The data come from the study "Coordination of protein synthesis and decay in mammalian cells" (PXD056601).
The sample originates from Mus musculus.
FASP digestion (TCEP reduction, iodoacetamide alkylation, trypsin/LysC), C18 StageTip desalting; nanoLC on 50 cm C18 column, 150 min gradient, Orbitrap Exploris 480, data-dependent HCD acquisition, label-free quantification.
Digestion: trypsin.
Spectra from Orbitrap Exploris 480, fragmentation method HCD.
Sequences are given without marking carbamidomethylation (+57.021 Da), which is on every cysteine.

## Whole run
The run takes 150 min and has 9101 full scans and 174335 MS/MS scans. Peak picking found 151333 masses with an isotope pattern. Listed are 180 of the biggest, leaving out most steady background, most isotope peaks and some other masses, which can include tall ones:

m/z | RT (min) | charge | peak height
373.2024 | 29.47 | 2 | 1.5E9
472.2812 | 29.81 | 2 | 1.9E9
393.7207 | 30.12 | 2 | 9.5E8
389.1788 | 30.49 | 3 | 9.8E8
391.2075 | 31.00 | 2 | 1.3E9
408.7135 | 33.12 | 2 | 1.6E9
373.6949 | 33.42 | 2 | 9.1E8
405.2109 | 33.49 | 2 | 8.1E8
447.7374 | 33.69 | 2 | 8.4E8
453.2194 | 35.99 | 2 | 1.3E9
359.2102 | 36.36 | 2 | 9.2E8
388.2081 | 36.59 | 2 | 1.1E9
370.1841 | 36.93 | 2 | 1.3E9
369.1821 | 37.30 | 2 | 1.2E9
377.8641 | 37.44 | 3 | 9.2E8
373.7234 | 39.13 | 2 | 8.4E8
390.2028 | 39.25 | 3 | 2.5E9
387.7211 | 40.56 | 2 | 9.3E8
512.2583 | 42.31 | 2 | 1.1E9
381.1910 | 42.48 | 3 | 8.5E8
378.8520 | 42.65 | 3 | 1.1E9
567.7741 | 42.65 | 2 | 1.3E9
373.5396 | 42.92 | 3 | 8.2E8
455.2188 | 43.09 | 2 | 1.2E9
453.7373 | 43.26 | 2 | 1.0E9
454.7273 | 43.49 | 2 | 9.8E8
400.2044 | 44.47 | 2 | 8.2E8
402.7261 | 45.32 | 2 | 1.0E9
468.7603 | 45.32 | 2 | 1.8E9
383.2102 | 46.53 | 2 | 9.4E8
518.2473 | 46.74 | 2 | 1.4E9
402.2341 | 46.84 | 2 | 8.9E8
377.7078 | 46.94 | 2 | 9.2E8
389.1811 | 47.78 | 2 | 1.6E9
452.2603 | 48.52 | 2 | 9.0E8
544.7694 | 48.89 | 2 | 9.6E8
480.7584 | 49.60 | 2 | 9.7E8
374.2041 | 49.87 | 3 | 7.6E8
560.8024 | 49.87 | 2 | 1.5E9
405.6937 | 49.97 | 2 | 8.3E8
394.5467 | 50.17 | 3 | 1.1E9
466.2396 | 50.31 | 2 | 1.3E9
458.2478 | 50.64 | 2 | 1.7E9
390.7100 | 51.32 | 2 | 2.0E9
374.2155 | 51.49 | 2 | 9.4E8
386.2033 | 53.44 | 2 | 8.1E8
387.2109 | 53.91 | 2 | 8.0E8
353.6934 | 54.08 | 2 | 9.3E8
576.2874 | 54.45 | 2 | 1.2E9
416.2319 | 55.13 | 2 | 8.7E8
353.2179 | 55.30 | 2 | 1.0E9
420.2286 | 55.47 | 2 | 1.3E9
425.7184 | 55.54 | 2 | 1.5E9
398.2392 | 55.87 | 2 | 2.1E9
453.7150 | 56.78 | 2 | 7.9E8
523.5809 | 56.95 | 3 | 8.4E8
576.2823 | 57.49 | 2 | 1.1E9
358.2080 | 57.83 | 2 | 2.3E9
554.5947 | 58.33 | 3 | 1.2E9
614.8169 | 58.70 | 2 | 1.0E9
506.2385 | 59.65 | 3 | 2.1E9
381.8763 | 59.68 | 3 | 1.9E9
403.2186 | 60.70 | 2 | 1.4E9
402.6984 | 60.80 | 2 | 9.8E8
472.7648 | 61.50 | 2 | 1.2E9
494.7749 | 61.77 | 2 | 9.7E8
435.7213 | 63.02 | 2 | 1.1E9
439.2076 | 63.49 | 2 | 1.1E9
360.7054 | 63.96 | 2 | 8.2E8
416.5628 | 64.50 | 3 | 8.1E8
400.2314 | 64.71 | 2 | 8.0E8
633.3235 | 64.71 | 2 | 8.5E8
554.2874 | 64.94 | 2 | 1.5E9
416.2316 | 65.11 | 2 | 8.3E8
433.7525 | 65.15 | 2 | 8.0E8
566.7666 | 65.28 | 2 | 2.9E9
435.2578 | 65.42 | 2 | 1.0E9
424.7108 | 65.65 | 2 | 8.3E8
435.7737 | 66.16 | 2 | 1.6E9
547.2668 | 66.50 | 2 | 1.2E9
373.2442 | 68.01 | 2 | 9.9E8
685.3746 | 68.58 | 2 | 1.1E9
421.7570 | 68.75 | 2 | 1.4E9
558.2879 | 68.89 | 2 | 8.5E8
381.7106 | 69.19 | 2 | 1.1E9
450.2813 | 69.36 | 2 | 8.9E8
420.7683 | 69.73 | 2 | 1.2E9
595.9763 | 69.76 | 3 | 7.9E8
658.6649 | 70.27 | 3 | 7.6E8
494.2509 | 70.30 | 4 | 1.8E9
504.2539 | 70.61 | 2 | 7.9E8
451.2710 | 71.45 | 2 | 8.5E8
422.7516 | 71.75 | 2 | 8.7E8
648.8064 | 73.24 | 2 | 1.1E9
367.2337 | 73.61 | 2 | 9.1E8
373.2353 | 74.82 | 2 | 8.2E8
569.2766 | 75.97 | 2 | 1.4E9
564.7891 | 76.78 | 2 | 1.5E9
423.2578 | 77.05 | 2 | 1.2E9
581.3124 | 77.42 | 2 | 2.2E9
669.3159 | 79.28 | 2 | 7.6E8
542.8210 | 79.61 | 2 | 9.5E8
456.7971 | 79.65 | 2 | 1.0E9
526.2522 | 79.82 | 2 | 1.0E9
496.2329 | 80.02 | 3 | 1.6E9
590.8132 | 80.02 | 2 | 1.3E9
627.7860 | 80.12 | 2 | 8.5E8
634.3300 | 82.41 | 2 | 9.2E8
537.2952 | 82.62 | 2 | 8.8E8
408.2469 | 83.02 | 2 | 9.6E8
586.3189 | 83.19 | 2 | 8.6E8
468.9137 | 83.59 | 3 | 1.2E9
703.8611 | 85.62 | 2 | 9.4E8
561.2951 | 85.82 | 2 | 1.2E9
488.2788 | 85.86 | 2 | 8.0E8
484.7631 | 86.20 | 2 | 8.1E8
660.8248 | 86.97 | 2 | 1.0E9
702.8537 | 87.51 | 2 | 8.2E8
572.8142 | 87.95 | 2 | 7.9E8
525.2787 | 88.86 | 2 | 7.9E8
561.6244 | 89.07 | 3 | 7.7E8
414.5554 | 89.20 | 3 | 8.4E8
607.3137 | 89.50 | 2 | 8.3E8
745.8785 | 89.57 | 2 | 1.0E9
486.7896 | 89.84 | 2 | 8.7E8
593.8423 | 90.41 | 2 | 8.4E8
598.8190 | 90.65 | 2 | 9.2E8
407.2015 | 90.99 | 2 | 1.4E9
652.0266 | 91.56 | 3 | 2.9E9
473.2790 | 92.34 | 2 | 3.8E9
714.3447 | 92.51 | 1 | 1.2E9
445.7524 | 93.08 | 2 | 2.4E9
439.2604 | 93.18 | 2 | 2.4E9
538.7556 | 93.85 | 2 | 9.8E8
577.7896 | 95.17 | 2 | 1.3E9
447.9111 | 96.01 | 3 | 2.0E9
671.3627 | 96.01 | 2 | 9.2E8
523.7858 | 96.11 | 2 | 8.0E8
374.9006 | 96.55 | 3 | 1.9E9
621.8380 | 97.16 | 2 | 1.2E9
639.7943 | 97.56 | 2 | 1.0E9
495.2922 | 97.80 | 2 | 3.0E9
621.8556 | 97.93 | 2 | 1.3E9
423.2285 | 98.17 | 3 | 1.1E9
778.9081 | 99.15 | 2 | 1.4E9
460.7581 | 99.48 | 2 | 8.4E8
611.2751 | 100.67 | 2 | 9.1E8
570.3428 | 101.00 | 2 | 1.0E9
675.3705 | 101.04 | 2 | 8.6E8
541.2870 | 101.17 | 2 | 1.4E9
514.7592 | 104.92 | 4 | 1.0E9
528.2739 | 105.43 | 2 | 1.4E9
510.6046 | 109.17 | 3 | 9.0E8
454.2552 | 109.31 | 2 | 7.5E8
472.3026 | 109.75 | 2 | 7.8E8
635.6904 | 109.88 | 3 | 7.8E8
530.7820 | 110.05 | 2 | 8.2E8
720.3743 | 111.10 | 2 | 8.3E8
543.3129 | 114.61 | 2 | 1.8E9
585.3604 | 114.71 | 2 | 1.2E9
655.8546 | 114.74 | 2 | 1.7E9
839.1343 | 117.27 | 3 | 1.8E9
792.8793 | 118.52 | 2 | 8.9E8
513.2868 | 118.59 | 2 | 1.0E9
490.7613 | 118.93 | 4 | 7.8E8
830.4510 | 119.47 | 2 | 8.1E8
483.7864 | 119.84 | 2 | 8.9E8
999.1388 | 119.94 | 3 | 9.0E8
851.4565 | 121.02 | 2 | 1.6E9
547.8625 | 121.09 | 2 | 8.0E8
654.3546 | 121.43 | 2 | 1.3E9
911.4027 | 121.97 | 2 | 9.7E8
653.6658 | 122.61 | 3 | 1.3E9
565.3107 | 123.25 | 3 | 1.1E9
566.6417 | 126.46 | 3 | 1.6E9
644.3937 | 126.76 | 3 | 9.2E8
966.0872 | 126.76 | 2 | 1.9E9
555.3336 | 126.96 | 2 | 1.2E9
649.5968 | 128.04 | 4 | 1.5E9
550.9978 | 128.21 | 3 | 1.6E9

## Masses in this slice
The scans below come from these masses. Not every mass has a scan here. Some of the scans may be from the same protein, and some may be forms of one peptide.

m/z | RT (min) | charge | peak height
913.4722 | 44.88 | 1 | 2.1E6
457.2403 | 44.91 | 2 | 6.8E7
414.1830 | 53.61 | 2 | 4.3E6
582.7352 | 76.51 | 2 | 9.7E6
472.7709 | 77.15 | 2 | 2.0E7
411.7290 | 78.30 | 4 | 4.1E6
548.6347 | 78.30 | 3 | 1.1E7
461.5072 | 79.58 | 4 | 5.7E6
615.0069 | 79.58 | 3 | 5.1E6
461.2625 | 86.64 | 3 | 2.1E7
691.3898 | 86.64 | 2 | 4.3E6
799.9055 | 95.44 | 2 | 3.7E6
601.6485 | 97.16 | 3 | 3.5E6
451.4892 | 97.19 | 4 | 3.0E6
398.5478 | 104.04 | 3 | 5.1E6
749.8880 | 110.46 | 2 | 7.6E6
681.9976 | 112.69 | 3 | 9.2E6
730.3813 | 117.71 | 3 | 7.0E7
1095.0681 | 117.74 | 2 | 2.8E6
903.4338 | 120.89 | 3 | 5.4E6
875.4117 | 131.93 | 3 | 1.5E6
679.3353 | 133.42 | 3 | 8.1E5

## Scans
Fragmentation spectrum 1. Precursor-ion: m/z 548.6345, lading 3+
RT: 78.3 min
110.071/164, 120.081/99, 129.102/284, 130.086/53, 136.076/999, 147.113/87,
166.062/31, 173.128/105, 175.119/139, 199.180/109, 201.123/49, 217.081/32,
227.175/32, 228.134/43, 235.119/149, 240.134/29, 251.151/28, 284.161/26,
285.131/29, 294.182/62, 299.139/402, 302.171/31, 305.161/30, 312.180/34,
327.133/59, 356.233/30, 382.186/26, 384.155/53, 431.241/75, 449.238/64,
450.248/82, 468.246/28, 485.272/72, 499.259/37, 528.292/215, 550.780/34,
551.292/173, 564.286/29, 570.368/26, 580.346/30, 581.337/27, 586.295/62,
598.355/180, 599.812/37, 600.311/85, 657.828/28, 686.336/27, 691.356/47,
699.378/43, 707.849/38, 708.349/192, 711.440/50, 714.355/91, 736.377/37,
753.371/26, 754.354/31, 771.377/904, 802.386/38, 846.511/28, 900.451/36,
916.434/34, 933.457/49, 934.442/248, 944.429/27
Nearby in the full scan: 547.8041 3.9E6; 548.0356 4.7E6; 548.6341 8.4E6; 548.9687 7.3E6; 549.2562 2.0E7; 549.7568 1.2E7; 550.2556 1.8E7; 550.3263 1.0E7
Proposed peptide: KQVEILNQYPHFK (high, 99%)
From: Epoxide hydrolase 1 (Ephx1, Q9D379)
Labelled peaks: imm(Y) at 136.076 | y1-H2O+ at 129.102 | y4+ at 528.292 | b5+ at 598.355 | imm(H) at 110.071 | b2-H2O++ at 120.081 | y1+ at 147.113 | y3+ at 431.241 | b4+ at 485.272 | y2+ at 294.182 | y1-NH3+ at 130.086 | b6+ at 711.440 | y7+ at 933.457 | y5+ at 691.356 | y6-NH3+ at 802.386 | y7-NH3+ at 916.434 | b5-H2O+ at 580.346 | b3+ at 356.233 | b2-NH3+ at 240.134 | b4-NH3+ at 468.246 | internal-PHF at 382.186
Probably mixed in: YYGYTGAFR, charge 2, m/z 549.25; its peaks: y1+ at 175.119 | b2+ at 327.133 | b3+ at 384.155 | y4+ at 450.248 | y5+ at 551.292 | y6+ at 714.355 | y7+ at 771.377 | y8+ at 934.442

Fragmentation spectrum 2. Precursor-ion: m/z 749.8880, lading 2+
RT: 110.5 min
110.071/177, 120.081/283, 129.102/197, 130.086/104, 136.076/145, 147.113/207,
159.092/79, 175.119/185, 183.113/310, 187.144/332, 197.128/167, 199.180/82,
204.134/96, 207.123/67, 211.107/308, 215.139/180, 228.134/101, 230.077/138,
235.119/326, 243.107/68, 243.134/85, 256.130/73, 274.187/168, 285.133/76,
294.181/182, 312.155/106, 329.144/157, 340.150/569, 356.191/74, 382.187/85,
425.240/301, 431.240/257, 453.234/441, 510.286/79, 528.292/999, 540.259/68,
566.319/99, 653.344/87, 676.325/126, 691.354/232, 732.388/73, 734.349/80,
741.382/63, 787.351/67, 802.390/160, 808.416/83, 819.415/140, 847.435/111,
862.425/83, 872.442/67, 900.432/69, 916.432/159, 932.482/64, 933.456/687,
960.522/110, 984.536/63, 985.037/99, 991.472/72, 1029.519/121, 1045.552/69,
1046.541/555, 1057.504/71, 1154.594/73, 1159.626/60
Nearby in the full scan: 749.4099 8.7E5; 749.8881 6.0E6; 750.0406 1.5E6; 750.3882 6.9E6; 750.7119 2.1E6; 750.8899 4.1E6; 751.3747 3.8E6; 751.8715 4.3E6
Relative to scan 1, the neutral mass is about 145.12 Da lighter. Recurring here: scan 1's y1+, y2+, y3+, y4+, y5+ and y7+. Moved by the same mass: scan 1's b3+ to 211.107 (b2+ here), b4+ to 340.150 (b3+ here), b5+ to 453.234 (b4+ here), b6+ to 566.319 (b5+ here).
Proposed peptide: [-17.0265]-QVEILNQYPHFK (high, 99%)
From: Epoxide hydrolase 1 (Ephx1, Q9D379)
Labelled peaks: y4+ at 528.292 | y7+ at 933.456 | b3+ at 340.150 | y8+ at 1046.541 | b4+ at 453.234 | internal-PH at 235.119 | a2+ at 183.113 | b2+ at 211.107 | a4+ at 425.240 | imm(F) at 120.081 | y3+ at 431.240 | y5+ at 691.354 | y1+ at 147.113 | y1-H2O+ at 129.102 | y2+ at 294.181 | internal-EI-CO at 215.139 | imm(H) at 110.071 | y6-NH3+ at 802.390 | y7-NH3+ at 916.432 | imm(Y) at 136.076 | y6+ at 819.415 | y8-NH3+ at 1029.519 | a3+ at 312.155 | y1-NH3+ at 130.086 | internal-LN at 228.134 | b5+ at 566.319 | internal-PHF at 382.187 | internal-EI at 243.134 | b7+ at 808.416 | y4-H2O+ at 510.286 | internal-HF at 285.133 | internal-LNQ at 356.191 | internal-NQ at 243.107 | internal-PH-CO at 207.123 | y9+ at 1159.626
Probably mixed in: NDVITVQTPAFAESVTEGDVR, charge 3, m/z 750.04; its peaks: y1+ at 175.119 | b2+ at 230.077 | y2+ at 274.187 | b3+ at 329.144 | y6+ at 676.325 | y8+ at 862.425 | y9+ at 991.472

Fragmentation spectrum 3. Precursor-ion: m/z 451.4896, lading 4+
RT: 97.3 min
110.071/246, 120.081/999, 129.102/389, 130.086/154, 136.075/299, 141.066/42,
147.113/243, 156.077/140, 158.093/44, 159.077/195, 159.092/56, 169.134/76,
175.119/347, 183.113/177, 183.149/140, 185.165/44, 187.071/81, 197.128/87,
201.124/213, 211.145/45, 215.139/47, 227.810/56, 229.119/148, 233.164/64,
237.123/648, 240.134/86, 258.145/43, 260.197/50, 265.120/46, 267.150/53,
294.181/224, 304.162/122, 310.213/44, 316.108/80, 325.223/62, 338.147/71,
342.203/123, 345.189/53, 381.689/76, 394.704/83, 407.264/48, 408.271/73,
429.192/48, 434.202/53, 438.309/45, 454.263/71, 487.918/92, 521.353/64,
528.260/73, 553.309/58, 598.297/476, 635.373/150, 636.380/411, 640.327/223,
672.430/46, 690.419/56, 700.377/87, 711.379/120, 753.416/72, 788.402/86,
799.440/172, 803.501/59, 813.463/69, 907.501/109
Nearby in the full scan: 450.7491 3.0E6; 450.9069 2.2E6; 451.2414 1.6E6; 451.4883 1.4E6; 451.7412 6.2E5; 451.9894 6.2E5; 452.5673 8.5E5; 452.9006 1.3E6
Proposed peptide: EVLADRPLFPHVLCH (fairly high, 85%)
From: Heterogeneous nuclear ribonucleoprotein U (Hnrnpu, Q8VEK3)
Labelled peaks: imm(F) at 120.081 | imm(H) at 110.071 | a2+ at 201.124 | b2+ at 229.119 | y1+ at 156.077 | b3+ at 342.203 | y12+++ at 487.918 | y2+ at 316.108 | y6++ at 381.689 | y3+ at 429.192

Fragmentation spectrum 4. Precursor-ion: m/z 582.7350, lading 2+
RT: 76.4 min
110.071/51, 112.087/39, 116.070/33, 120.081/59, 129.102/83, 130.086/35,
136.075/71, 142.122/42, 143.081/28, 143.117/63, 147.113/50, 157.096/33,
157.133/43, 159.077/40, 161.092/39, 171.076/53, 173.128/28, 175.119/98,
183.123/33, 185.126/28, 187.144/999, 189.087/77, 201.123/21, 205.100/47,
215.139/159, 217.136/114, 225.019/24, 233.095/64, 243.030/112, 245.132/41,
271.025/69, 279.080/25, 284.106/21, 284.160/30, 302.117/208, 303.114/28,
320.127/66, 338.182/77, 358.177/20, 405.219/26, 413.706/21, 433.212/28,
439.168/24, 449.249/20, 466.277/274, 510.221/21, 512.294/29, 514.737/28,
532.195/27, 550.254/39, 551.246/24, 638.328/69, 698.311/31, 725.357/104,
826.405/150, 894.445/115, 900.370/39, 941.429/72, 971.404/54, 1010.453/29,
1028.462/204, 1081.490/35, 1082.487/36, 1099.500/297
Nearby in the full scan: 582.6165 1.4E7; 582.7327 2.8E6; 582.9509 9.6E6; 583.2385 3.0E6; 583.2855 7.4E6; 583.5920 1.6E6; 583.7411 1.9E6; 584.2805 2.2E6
Proposed peptide: unassigned
Part of the spectrum fits: TLSTMIASDTSGDYRK, charge 3, m/z 582.62; its peaks: y1+ at 147.113 | b2+ at 215.139 | y3+ at 466.277 | y5+ at 638.328 | y6+ at 725.357 | y7+ at 826.405 | y8+ at 941.429 | y9+ at 1028.462 | y10+ at 1099.500

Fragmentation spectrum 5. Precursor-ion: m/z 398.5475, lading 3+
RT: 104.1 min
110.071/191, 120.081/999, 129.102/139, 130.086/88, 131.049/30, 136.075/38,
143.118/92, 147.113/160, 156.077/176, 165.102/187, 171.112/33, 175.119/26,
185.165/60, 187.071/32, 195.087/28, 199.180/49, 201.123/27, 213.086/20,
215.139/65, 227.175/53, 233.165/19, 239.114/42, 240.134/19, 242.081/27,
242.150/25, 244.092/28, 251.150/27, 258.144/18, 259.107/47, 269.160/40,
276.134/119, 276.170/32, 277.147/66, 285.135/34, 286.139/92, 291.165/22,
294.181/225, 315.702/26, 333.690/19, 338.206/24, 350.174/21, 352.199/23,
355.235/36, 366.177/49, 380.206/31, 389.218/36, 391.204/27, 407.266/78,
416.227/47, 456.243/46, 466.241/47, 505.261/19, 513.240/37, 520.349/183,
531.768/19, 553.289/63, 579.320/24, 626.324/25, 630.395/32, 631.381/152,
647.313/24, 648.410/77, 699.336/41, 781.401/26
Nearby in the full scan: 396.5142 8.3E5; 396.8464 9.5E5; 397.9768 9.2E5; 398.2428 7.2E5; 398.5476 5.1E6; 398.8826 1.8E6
Proposed peptide: IEGLDIHFIH (fairly high, 90%)
From: Epoxide hydrolase 1 (Ephx1, Q9D379)
Labelled peaks: imm(F) at 120.081 | imm(H) at 110.071 | y1+ at 156.077 | internal-GLD at 286.139 | y4++ at 277.147 | a2+ at 215.139 | y4+ at 553.289 | internal-DIH at 366.177 | y3+ at 416.227 | y2+ at 269.160 | y2-H2O+ at 251.150 | y6++ at 391.204 | y6+ at 781.401 | y5++ at 333.690 | y9-H2O++ at 531.768

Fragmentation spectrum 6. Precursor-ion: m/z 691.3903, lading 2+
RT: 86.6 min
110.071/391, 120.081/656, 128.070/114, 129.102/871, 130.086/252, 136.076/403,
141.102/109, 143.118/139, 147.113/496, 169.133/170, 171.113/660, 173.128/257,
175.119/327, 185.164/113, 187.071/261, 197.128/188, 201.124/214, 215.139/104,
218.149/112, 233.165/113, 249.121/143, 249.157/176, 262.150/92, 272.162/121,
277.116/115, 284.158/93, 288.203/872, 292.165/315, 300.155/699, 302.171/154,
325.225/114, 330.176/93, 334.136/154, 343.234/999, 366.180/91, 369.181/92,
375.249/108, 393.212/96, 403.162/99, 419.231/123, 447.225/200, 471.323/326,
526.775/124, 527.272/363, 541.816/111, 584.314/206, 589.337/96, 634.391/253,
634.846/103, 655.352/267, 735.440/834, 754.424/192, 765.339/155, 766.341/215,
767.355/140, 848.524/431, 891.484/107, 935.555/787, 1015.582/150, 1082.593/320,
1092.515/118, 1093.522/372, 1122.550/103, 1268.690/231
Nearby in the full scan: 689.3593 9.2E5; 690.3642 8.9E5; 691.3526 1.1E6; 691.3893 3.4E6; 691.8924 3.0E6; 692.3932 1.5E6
Proposed peptide: LGEFSITYKPVK (high, 99%)
From: Small ribosomal subunit protein uS19 (Rps15, P62843)
Labelled peaks: y3+ at 343.234 | y1-H2O+ at 129.102 | y6+ at 735.440 | y8+ at 935.555 | b3+ at 300.155 | b2+ at 171.113 | imm(F) at 120.081 | y1+ at 147.113 | y7+ at 848.524 | imm(Y) at 136.076 | internal-YK at 292.165 | internal-GE at 187.071 | internal-SI-CO at 173.128 | y5+ at 634.391 | y1-NH3+ at 130.086 | y11+ at 1268.690 | internal-SI at 201.124 | b4+ at 447.225 | internal-PV at 197.128 | internal-PV-CO at 169.133 | internal-SIT at 302.171 | internal-EF-CO at 249.121 | a2+ at 143.118 | a4+ at 419.231 | a3+ at 272.162 | internal-EF at 277.116 | y3-H2O+ at 325.225 | y9++ at 541.816 | internal-IT at 215.139 | y11++ at 634.846 | internal-TYK at 393.212 | internal-SIT-H2O at 284.158

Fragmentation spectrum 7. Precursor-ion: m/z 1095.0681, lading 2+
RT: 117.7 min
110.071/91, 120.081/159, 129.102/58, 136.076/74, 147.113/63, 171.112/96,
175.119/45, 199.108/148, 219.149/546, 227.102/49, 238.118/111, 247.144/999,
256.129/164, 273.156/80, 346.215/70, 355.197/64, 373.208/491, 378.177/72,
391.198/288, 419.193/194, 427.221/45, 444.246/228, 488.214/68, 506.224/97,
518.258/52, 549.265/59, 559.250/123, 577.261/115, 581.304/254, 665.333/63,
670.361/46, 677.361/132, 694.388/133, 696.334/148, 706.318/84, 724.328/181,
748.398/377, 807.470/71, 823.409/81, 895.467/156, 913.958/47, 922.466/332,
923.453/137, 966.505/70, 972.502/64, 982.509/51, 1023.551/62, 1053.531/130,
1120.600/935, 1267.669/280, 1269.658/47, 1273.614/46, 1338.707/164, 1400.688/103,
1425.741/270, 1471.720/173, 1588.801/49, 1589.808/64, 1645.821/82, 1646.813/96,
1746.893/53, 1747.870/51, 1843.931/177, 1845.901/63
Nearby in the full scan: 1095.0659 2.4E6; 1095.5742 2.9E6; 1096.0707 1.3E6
Proposed peptide: VFVPTGYSAFPSEILHAPEK (high, 99%)
From: Epoxide hydrolase 1 (Ephx1, Q9D379)
Labelled peaks: b2+ at 247.144 | y10+ at 1120.600 | a2+ at 219.149 | y3+ at 373.208 | b9+ at 922.466 | y11+ at 1267.669 | y13+ at 1425.741 | y5+ at 581.304 | y4+ at 444.246 | internal-PTGY at 419.193 | y17+ at 1843.931 | y12+ at 1338.707 | internal-PTG at 256.129 | imm(F) at 120.081 | internal-PT at 199.108 | y6+ at 694.388 | y6-NH3+ at 677.361 | internal-PTGYSA at 577.261 | internal-PTG-H2O at 238.118 | internal-PTGYS at 506.224 | internal-PT-CO at 171.112 | y15+ iso1 at 1646.813 | imm(H) at 110.071 | y15+ at 1645.821 | y15++ at 823.409 | imm(Y) at 136.076 | y7+ at 807.470 | b3+ at 346.215 | y3-H2O+ at 355.197 | y14+ iso1 at 1589.808 | y1+ at 147.113 | y9+ at 1023.551 | y1-H2O+ at 129.102 | internal-PE at 227.102 | y14+ at 1588.801 | y17-NH3++ at 913.958 | y4-NH3+ at 427.221

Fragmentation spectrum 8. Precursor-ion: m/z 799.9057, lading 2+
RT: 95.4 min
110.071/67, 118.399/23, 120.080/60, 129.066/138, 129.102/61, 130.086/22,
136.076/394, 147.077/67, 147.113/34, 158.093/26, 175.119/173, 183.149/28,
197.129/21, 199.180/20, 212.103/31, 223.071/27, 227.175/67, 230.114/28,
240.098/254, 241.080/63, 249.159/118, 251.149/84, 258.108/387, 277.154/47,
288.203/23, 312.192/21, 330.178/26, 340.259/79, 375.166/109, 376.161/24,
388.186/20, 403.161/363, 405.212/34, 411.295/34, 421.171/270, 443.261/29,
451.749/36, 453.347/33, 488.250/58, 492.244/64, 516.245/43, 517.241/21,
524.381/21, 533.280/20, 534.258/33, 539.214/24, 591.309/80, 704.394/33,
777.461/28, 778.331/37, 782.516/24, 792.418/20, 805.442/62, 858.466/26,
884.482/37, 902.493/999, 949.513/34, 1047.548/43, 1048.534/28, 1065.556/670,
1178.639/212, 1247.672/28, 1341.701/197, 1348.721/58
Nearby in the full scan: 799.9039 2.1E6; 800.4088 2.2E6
Proposed peptide: EQYIYPTIVSTER (high, 99%)
From: Pseudouridylate synthase 1 homolog (Pus1, Q9WU56)
Labelled peaks: y8+ at 902.493 | y9+ at 1065.556 | imm(Y) at 136.076 | b2+ at 258.108 | b3-H2O+ at 403.161 | b3+ at 421.171 | b2-H2O+ at 240.098 | y10+ at 1178.639 | y11+ at 1341.701 | y1+ at 175.119 | internal-YI-CO at 249.159 | y5+ at 591.309 | y4+ at 492.244 | b2-NH3+ at 241.080 | y7+ at 805.442 | internal-YI at 277.154 | y9-H2O+ at 1047.548 | b4-H2O+ at 516.245 | y8-H2O+ at 884.482 | y8++ at 451.749 | y3+ at 405.212 | b4+ at 534.258 | y6+ at 704.394 | y9-NH3+ at 1048.534 | a2+ at 230.114 | y1-NH3+ at 158.093 | internal-PTI at 312.192 | y9++ at 533.280 | y3-NH3+ at 388.186

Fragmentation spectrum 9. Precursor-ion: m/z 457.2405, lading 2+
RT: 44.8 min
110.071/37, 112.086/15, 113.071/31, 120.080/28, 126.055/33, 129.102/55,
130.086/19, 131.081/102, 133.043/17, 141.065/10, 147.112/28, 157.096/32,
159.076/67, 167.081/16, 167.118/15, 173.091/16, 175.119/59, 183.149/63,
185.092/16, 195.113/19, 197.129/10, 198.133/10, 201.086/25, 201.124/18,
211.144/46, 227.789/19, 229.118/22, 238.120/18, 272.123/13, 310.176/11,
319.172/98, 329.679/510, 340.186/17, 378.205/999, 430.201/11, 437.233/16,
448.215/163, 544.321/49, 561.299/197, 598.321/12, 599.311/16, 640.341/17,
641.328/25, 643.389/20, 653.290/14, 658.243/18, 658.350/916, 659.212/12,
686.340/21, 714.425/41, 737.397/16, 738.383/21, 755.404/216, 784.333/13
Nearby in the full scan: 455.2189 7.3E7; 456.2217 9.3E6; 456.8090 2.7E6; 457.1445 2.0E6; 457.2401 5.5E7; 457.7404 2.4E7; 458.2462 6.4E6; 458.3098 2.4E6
Proposed peptide: ASPPLEGSR (high, 99%)
From: Epoxide hydrolase 1 (Ephx1, Q9D379)
Labelled peaks: y7++ at 378.205 | y6+ at 658.350 | y6++ at 329.679 | y7+ at 755.404 | y5+ at 561.299 | y4+ at 448.215 | a2+ at 131.081 | y3+ at 319.172 | b2+ at 159.076 | internal-PL-CO at 183.149 | y1+ at 175.119 | internal-PL at 211.144 | internal-SP-CO at 157.096 | y6-NH3+ at 641.328 | y7-NH3+ at 738.383 | internal-PP at 195.113 | b3-H2O+ at 238.120 | internal-PLE at 340.186 | y6-H2O+ at 640.341 | internal-SP at 185.092 | internal-SP-H2O at 167.081 | y7-H2O+ at 737.397 | internal-PP-CO at 167.118 | imm(R-NH3) at 112.086 | y4-H2O+ at 430.201 | b2-H2O+ at 141.065

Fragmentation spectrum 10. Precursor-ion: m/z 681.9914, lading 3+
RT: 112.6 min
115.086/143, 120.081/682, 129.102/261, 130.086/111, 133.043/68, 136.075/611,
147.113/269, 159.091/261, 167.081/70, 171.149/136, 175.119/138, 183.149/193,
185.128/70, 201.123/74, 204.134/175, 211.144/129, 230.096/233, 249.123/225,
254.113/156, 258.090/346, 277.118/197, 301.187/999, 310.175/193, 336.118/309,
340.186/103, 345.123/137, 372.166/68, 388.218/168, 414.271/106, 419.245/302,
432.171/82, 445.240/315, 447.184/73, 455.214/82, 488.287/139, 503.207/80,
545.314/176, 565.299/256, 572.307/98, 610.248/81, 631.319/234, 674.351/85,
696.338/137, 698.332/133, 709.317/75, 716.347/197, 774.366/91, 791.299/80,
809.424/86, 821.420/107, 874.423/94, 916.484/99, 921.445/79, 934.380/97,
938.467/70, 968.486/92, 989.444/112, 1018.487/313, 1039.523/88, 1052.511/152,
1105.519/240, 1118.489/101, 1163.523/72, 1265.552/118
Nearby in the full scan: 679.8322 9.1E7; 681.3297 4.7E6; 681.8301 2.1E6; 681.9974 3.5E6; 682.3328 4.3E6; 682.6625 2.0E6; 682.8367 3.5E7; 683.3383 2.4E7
Proposed peptide: DKEETLPLEDGWWGPGSK (fairly high, 90%)
From: Epoxide hydrolase 1 (Ephx1, Q9D379)
Labelled peaks: y5+ at 445.240 | y1+ at 147.113 | imm(W) at 159.091 | y1-H2O+ at 129.102 | y6+ at 631.319 | b6+ at 716.347 | y4+ at 388.218 | b6-H2O+ at 698.332 | y9+ at 989.444 | y1-NH3+ at 130.086 | y10+ at 1118.489 | y8+ at 874.423

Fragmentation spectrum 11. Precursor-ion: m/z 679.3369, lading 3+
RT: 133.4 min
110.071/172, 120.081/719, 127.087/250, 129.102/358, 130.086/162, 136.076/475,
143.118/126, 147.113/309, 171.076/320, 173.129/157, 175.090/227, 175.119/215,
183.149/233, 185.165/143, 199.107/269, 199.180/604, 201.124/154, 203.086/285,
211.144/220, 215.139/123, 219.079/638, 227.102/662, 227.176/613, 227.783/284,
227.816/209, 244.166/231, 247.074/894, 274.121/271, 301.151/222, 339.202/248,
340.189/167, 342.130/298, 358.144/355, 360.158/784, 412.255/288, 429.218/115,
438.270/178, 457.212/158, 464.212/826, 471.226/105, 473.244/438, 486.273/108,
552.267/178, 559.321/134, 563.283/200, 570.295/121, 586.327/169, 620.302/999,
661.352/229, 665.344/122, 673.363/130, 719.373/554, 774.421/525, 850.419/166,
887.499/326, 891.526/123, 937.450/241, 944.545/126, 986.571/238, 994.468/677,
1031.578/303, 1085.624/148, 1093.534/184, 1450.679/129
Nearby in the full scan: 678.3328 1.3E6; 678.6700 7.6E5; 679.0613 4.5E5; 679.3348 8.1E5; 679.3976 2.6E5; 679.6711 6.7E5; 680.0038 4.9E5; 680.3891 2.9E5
Proposed peptide: DMIILPEMVGSMVGVYN[-17.0265]GK (medium, 75%)
From: Small ribosomal subunit protein uS19 (Rps15, P62843), if the peptide is right
Labelled peaks: y6+ at 620.302 | b2+ at 247.074 | y4+ at 464.212 | b3+ at 360.158 | y10+ at 994.468 | internal-PE at 227.102 | a2+ at 219.079 | internal-II at 227.176 | internal-II-CO at 199.180 | y7+ at 719.373 | imm(Y) at 136.076 | b4+ at 473.244 | y1-H2O+ at 129.102 | internal-PEM at 358.144 | y1+ at 147.113 | internal-PE-CO at 199.107 | y9+ at 937.450 | internal-LP-CO at 183.149 | y3+ at 301.151 | internal-LP at 211.144 | y5+ at 563.283 | y11+ at 1093.534 | b5+ at 586.327 | internal-LPE at 340.189 | y8+ at 850.419 | y1-NH3+ at 130.086 | internal-PEMV at 457.212 | y14+ at 1450.679 | internal-LPEM at 471.226

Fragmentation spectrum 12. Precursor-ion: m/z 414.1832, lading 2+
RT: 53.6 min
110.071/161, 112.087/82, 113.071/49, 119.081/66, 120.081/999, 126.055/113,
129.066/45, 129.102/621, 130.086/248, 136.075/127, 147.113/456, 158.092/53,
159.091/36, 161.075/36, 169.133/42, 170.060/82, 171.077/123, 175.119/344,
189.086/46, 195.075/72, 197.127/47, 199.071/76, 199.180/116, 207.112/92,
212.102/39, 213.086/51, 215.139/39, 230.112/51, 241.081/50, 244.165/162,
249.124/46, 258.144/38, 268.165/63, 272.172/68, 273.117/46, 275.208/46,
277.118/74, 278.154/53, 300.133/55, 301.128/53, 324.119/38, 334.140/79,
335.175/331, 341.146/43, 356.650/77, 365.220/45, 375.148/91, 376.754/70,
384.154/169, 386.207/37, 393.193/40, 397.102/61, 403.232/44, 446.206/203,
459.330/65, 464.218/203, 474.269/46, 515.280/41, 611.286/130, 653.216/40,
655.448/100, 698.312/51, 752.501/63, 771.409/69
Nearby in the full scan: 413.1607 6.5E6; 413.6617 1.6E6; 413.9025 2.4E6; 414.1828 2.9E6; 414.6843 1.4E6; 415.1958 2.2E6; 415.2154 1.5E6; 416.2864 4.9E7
Proposed peptide: ESFEGMK (high, 99%)
From: Transmembrane protein 87A (Tmem87a, Q8BXN9)
Labelled peaks: imm(F) at 120.081 | y1-H2O+ at 129.102 | y1+ at 147.113 | y3+ at 335.175 | y1-NH3+ at 130.086 | y4-H2O+ at 446.206 | y4+ at 464.218 | y5+ at 611.286 | internal-FEG at 334.140 | b2-H2O+ at 199.071 | y2+ at 278.154 | y6+ at 698.312 | a2+ at 189.086 | y6-NH3++ at 341.146

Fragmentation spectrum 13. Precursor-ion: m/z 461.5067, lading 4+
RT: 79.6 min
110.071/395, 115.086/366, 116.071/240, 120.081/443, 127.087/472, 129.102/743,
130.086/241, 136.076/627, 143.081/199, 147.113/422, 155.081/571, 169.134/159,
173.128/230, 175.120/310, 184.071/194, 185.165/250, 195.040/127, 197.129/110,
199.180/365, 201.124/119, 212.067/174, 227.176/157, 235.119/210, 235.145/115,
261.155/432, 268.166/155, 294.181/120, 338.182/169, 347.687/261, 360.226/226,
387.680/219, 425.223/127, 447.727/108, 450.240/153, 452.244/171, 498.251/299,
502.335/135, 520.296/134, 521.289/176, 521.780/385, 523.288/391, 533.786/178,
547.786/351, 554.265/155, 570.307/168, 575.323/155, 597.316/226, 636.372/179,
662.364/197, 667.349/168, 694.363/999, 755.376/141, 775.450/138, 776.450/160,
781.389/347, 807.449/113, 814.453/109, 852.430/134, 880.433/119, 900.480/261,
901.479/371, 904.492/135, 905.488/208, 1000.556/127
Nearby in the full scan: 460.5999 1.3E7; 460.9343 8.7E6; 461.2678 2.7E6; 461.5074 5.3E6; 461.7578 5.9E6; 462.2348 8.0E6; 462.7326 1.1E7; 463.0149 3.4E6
Proposed peptide: VTHYKPGDPVILYVNK (high, 99%)
From: Transmembrane 9 superfamily member 1 (Tm9sf1, Q9DBU0)
Labelled peaks: y1-H2O+ at 129.102 | imm(Y) at 136.076 | y2+ at 261.155 | y1+ at 147.113 | imm(H) at 110.071 | y4+ at 523.288 | b10++ at 547.786 | b9++ at 498.251 | y1-NH3+ at 130.086 | a2+ at 173.128 | y3+ at 360.226 | y5+ at 636.372 | b3+ at 338.182 | b2+ at 201.124 | b8-H2O+ at 880.433

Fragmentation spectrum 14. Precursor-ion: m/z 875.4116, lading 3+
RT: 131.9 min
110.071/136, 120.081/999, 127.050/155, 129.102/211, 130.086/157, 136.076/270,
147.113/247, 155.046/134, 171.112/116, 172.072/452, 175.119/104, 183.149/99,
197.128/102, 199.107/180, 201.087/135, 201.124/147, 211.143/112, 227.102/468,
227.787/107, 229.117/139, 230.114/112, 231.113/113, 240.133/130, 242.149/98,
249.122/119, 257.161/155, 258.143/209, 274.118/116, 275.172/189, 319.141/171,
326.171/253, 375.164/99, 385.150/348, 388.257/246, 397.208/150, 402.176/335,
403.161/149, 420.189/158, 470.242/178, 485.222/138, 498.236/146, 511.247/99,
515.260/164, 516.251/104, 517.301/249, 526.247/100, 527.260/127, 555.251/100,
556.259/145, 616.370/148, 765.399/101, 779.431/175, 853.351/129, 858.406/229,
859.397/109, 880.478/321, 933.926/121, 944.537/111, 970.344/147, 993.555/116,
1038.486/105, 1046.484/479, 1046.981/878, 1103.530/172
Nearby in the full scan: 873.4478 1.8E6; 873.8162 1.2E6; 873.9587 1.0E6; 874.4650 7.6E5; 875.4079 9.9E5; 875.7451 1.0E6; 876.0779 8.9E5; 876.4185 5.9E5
Proposed peptide: GNFTLPEVAECFDEITYVELQK with a sodium ion in place of a proton (+21.982 Da); the site is not settled (fairly high, 90%)
From: Heterogeneous nuclear ribonucleoprotein U (Hnrnpu, Q8VEK3)
Labelled peaks: imm(F) at 120.081 | y17++ iso1 at 1046.981 | y17++ at 1046.484 | internal-PE at 227.102 | b2+ at 172.072 | b4-H2O+ at 402.176 | y7+ at 880.478 | imm(Y) at 136.076 | internal-PEV at 326.171 | y4+ at 517.301 | y1+ at 147.113 | y3+ at 388.257 | y1-H2O+ at 129.102 | y2-NH3+ at 258.143 | y2+ at 275.172 | internal-PE-CO at 199.107 | y6+ at 779.431 | b3+ at 319.141 | b5-H2O+ at 515.260 | b4+ at 420.189 | y1-NH3+ at 130.086 | y2-H2O+ at 257.161 | internal-PEVA at 397.208 | b4-NH3+ at 403.161 | y5+ at 616.370 | internal-EV-CO at 201.124 | internal-EV at 229.117 | internal-AE at 201.087 | b2-NH3+ at 155.046 | internal-FT at 249.122 | internal-VA at 171.112 | y8+ at 993.555 | internal-FT-H2O at 231.113 | internal-LP at 211.143 | b5-NH3+ at 516.251 | internal-LP-CO at 183.149 | internal-LQ at 242.149

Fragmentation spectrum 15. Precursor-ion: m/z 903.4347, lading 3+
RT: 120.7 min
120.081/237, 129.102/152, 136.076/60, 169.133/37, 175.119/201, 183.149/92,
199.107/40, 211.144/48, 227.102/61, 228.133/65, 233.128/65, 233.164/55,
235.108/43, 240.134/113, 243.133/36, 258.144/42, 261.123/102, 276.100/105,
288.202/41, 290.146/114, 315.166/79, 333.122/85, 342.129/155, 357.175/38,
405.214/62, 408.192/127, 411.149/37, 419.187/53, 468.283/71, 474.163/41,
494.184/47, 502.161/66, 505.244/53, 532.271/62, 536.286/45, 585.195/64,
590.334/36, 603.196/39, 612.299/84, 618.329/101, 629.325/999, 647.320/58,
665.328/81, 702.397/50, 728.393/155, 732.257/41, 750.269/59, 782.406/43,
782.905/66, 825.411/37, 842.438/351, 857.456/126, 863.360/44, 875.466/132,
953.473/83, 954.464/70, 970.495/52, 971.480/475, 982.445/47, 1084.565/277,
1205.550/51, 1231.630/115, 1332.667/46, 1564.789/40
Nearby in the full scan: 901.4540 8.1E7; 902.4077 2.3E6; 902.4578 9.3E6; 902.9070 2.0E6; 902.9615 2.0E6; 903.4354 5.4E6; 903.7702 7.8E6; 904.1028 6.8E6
Proposed peptide: EKPYFPIPEDCTFIQ[+0.9840]NVPLEDR (high, 99%)
From: Heterogeneous nuclear ribonucleoprotein U (Hnrnpu, Q8VEK3)
Labelled peaks: y5+ at 629.325 | y8+ at 971.480 | y7+ at 842.438 | y9+ at 1084.565 | imm(F) at 120.081 | y1+ at 175.119 | internal-PED at 342.129 | y6+ at 728.393 | b7+ at 875.466 | internal-PYF at 408.192 | b7-H2O+ at 857.456 | y10+ at 1231.630 | y2+ at 290.146 | b2-H2O+ at 240.134 | internal-PY at 261.123 | internal-PYFPI at 618.329 | internal-PI-CO at 183.149 | y5-NH3+ at 612.299 | y8-H2O+ at 953.473 | b5+ at 665.328 | y5++ at 315.166 | internal-PEDC at 502.161 | internal-PY-CO at 233.128 | y4+ at 532.271 | internal-PE at 227.102 | imm(Y) at 136.076 | b5-H2O+ at 647.320 | internal-PYFP at 505.244 | y3+ at 419.187 | internal-PI at 211.144 | b16-NH3++ at 982.445 | y11+ at 1332.667 | internal-KPYF at 536.286 | b2+ at 258.144 | internal-PE-CO at 199.107 | internal-IQ[+0.9840]N at 357.175 | y7-NH3+ at 825.411 | internal-IQ[+0.9840] at 243.133

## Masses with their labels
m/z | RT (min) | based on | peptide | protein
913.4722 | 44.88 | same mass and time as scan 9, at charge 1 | ASPPLEGSR | Ephx1
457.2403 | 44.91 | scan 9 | ASPPLEGSR | Ephx1
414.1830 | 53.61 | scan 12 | ESFEGMK | Tmem87a
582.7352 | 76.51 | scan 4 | no label | -
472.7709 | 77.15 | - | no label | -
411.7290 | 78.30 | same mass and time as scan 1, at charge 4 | KQVEILNQYPHFK | Ephx1
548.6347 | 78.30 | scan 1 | KQVEILNQYPHFK | Ephx1
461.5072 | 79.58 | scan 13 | VTHYKPGDPVILYVNK | Tm9sf1
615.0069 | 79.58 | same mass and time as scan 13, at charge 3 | VTHYKPGDPVILYVNK | Tm9sf1
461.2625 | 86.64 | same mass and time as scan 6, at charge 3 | LGEFSITYKPVK | Rps15
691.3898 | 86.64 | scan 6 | LGEFSITYKPVK | Rps15
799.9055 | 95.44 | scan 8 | EQYIYPTIVSTER | Pus1
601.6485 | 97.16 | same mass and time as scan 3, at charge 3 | EVLADRPLFPHVLCH | Hnrnpu
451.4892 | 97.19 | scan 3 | EVLADRPLFPHVLCH | Hnrnpu
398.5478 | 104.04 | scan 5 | IEGLDIHFIH | Ephx1
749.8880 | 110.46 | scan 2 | [-17.0265]-QVEILNQYPHFK | Ephx1
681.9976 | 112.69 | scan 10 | DKEETLPLEDGWWGPGSK | Ephx1
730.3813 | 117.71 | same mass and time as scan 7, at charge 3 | VFVPTGYSAFPSEILHAPEK | Ephx1
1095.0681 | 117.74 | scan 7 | VFVPTGYSAFPSEILHAPEK | Ephx1
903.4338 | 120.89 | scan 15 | EKPYFPIPEDCTFIQ[+0.9840]NVPLEDR | Hnrnpu
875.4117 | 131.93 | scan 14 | GNFTLPEVAECFDEITYVELQK with a sodium ion in place of a proton (+21.982 Da); the site is not settled | Hnrnpu
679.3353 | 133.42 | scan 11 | DMIILPEMVGSMVGVYN[-17.0265]GK (uncertain) | Rps15, if the peptide is right

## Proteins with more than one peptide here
- Scans 1, 2, 5, 7, 9 and 10: 6 peptides of Epoxide hydrolase 1 (Ephx1, Q9D379). These scans cover residues 22-39, 72-80, 105-117, 120-129 and 392-411 of its 455 residues.
- Scans 3, 14 and 15: 3 peptides of Heterogeneous nuclear ribonucleoprotein U (Hnrnpu, Q8VEK3). These scans cover residues 413-427, 439-460 and 614-635 of its 800 residues.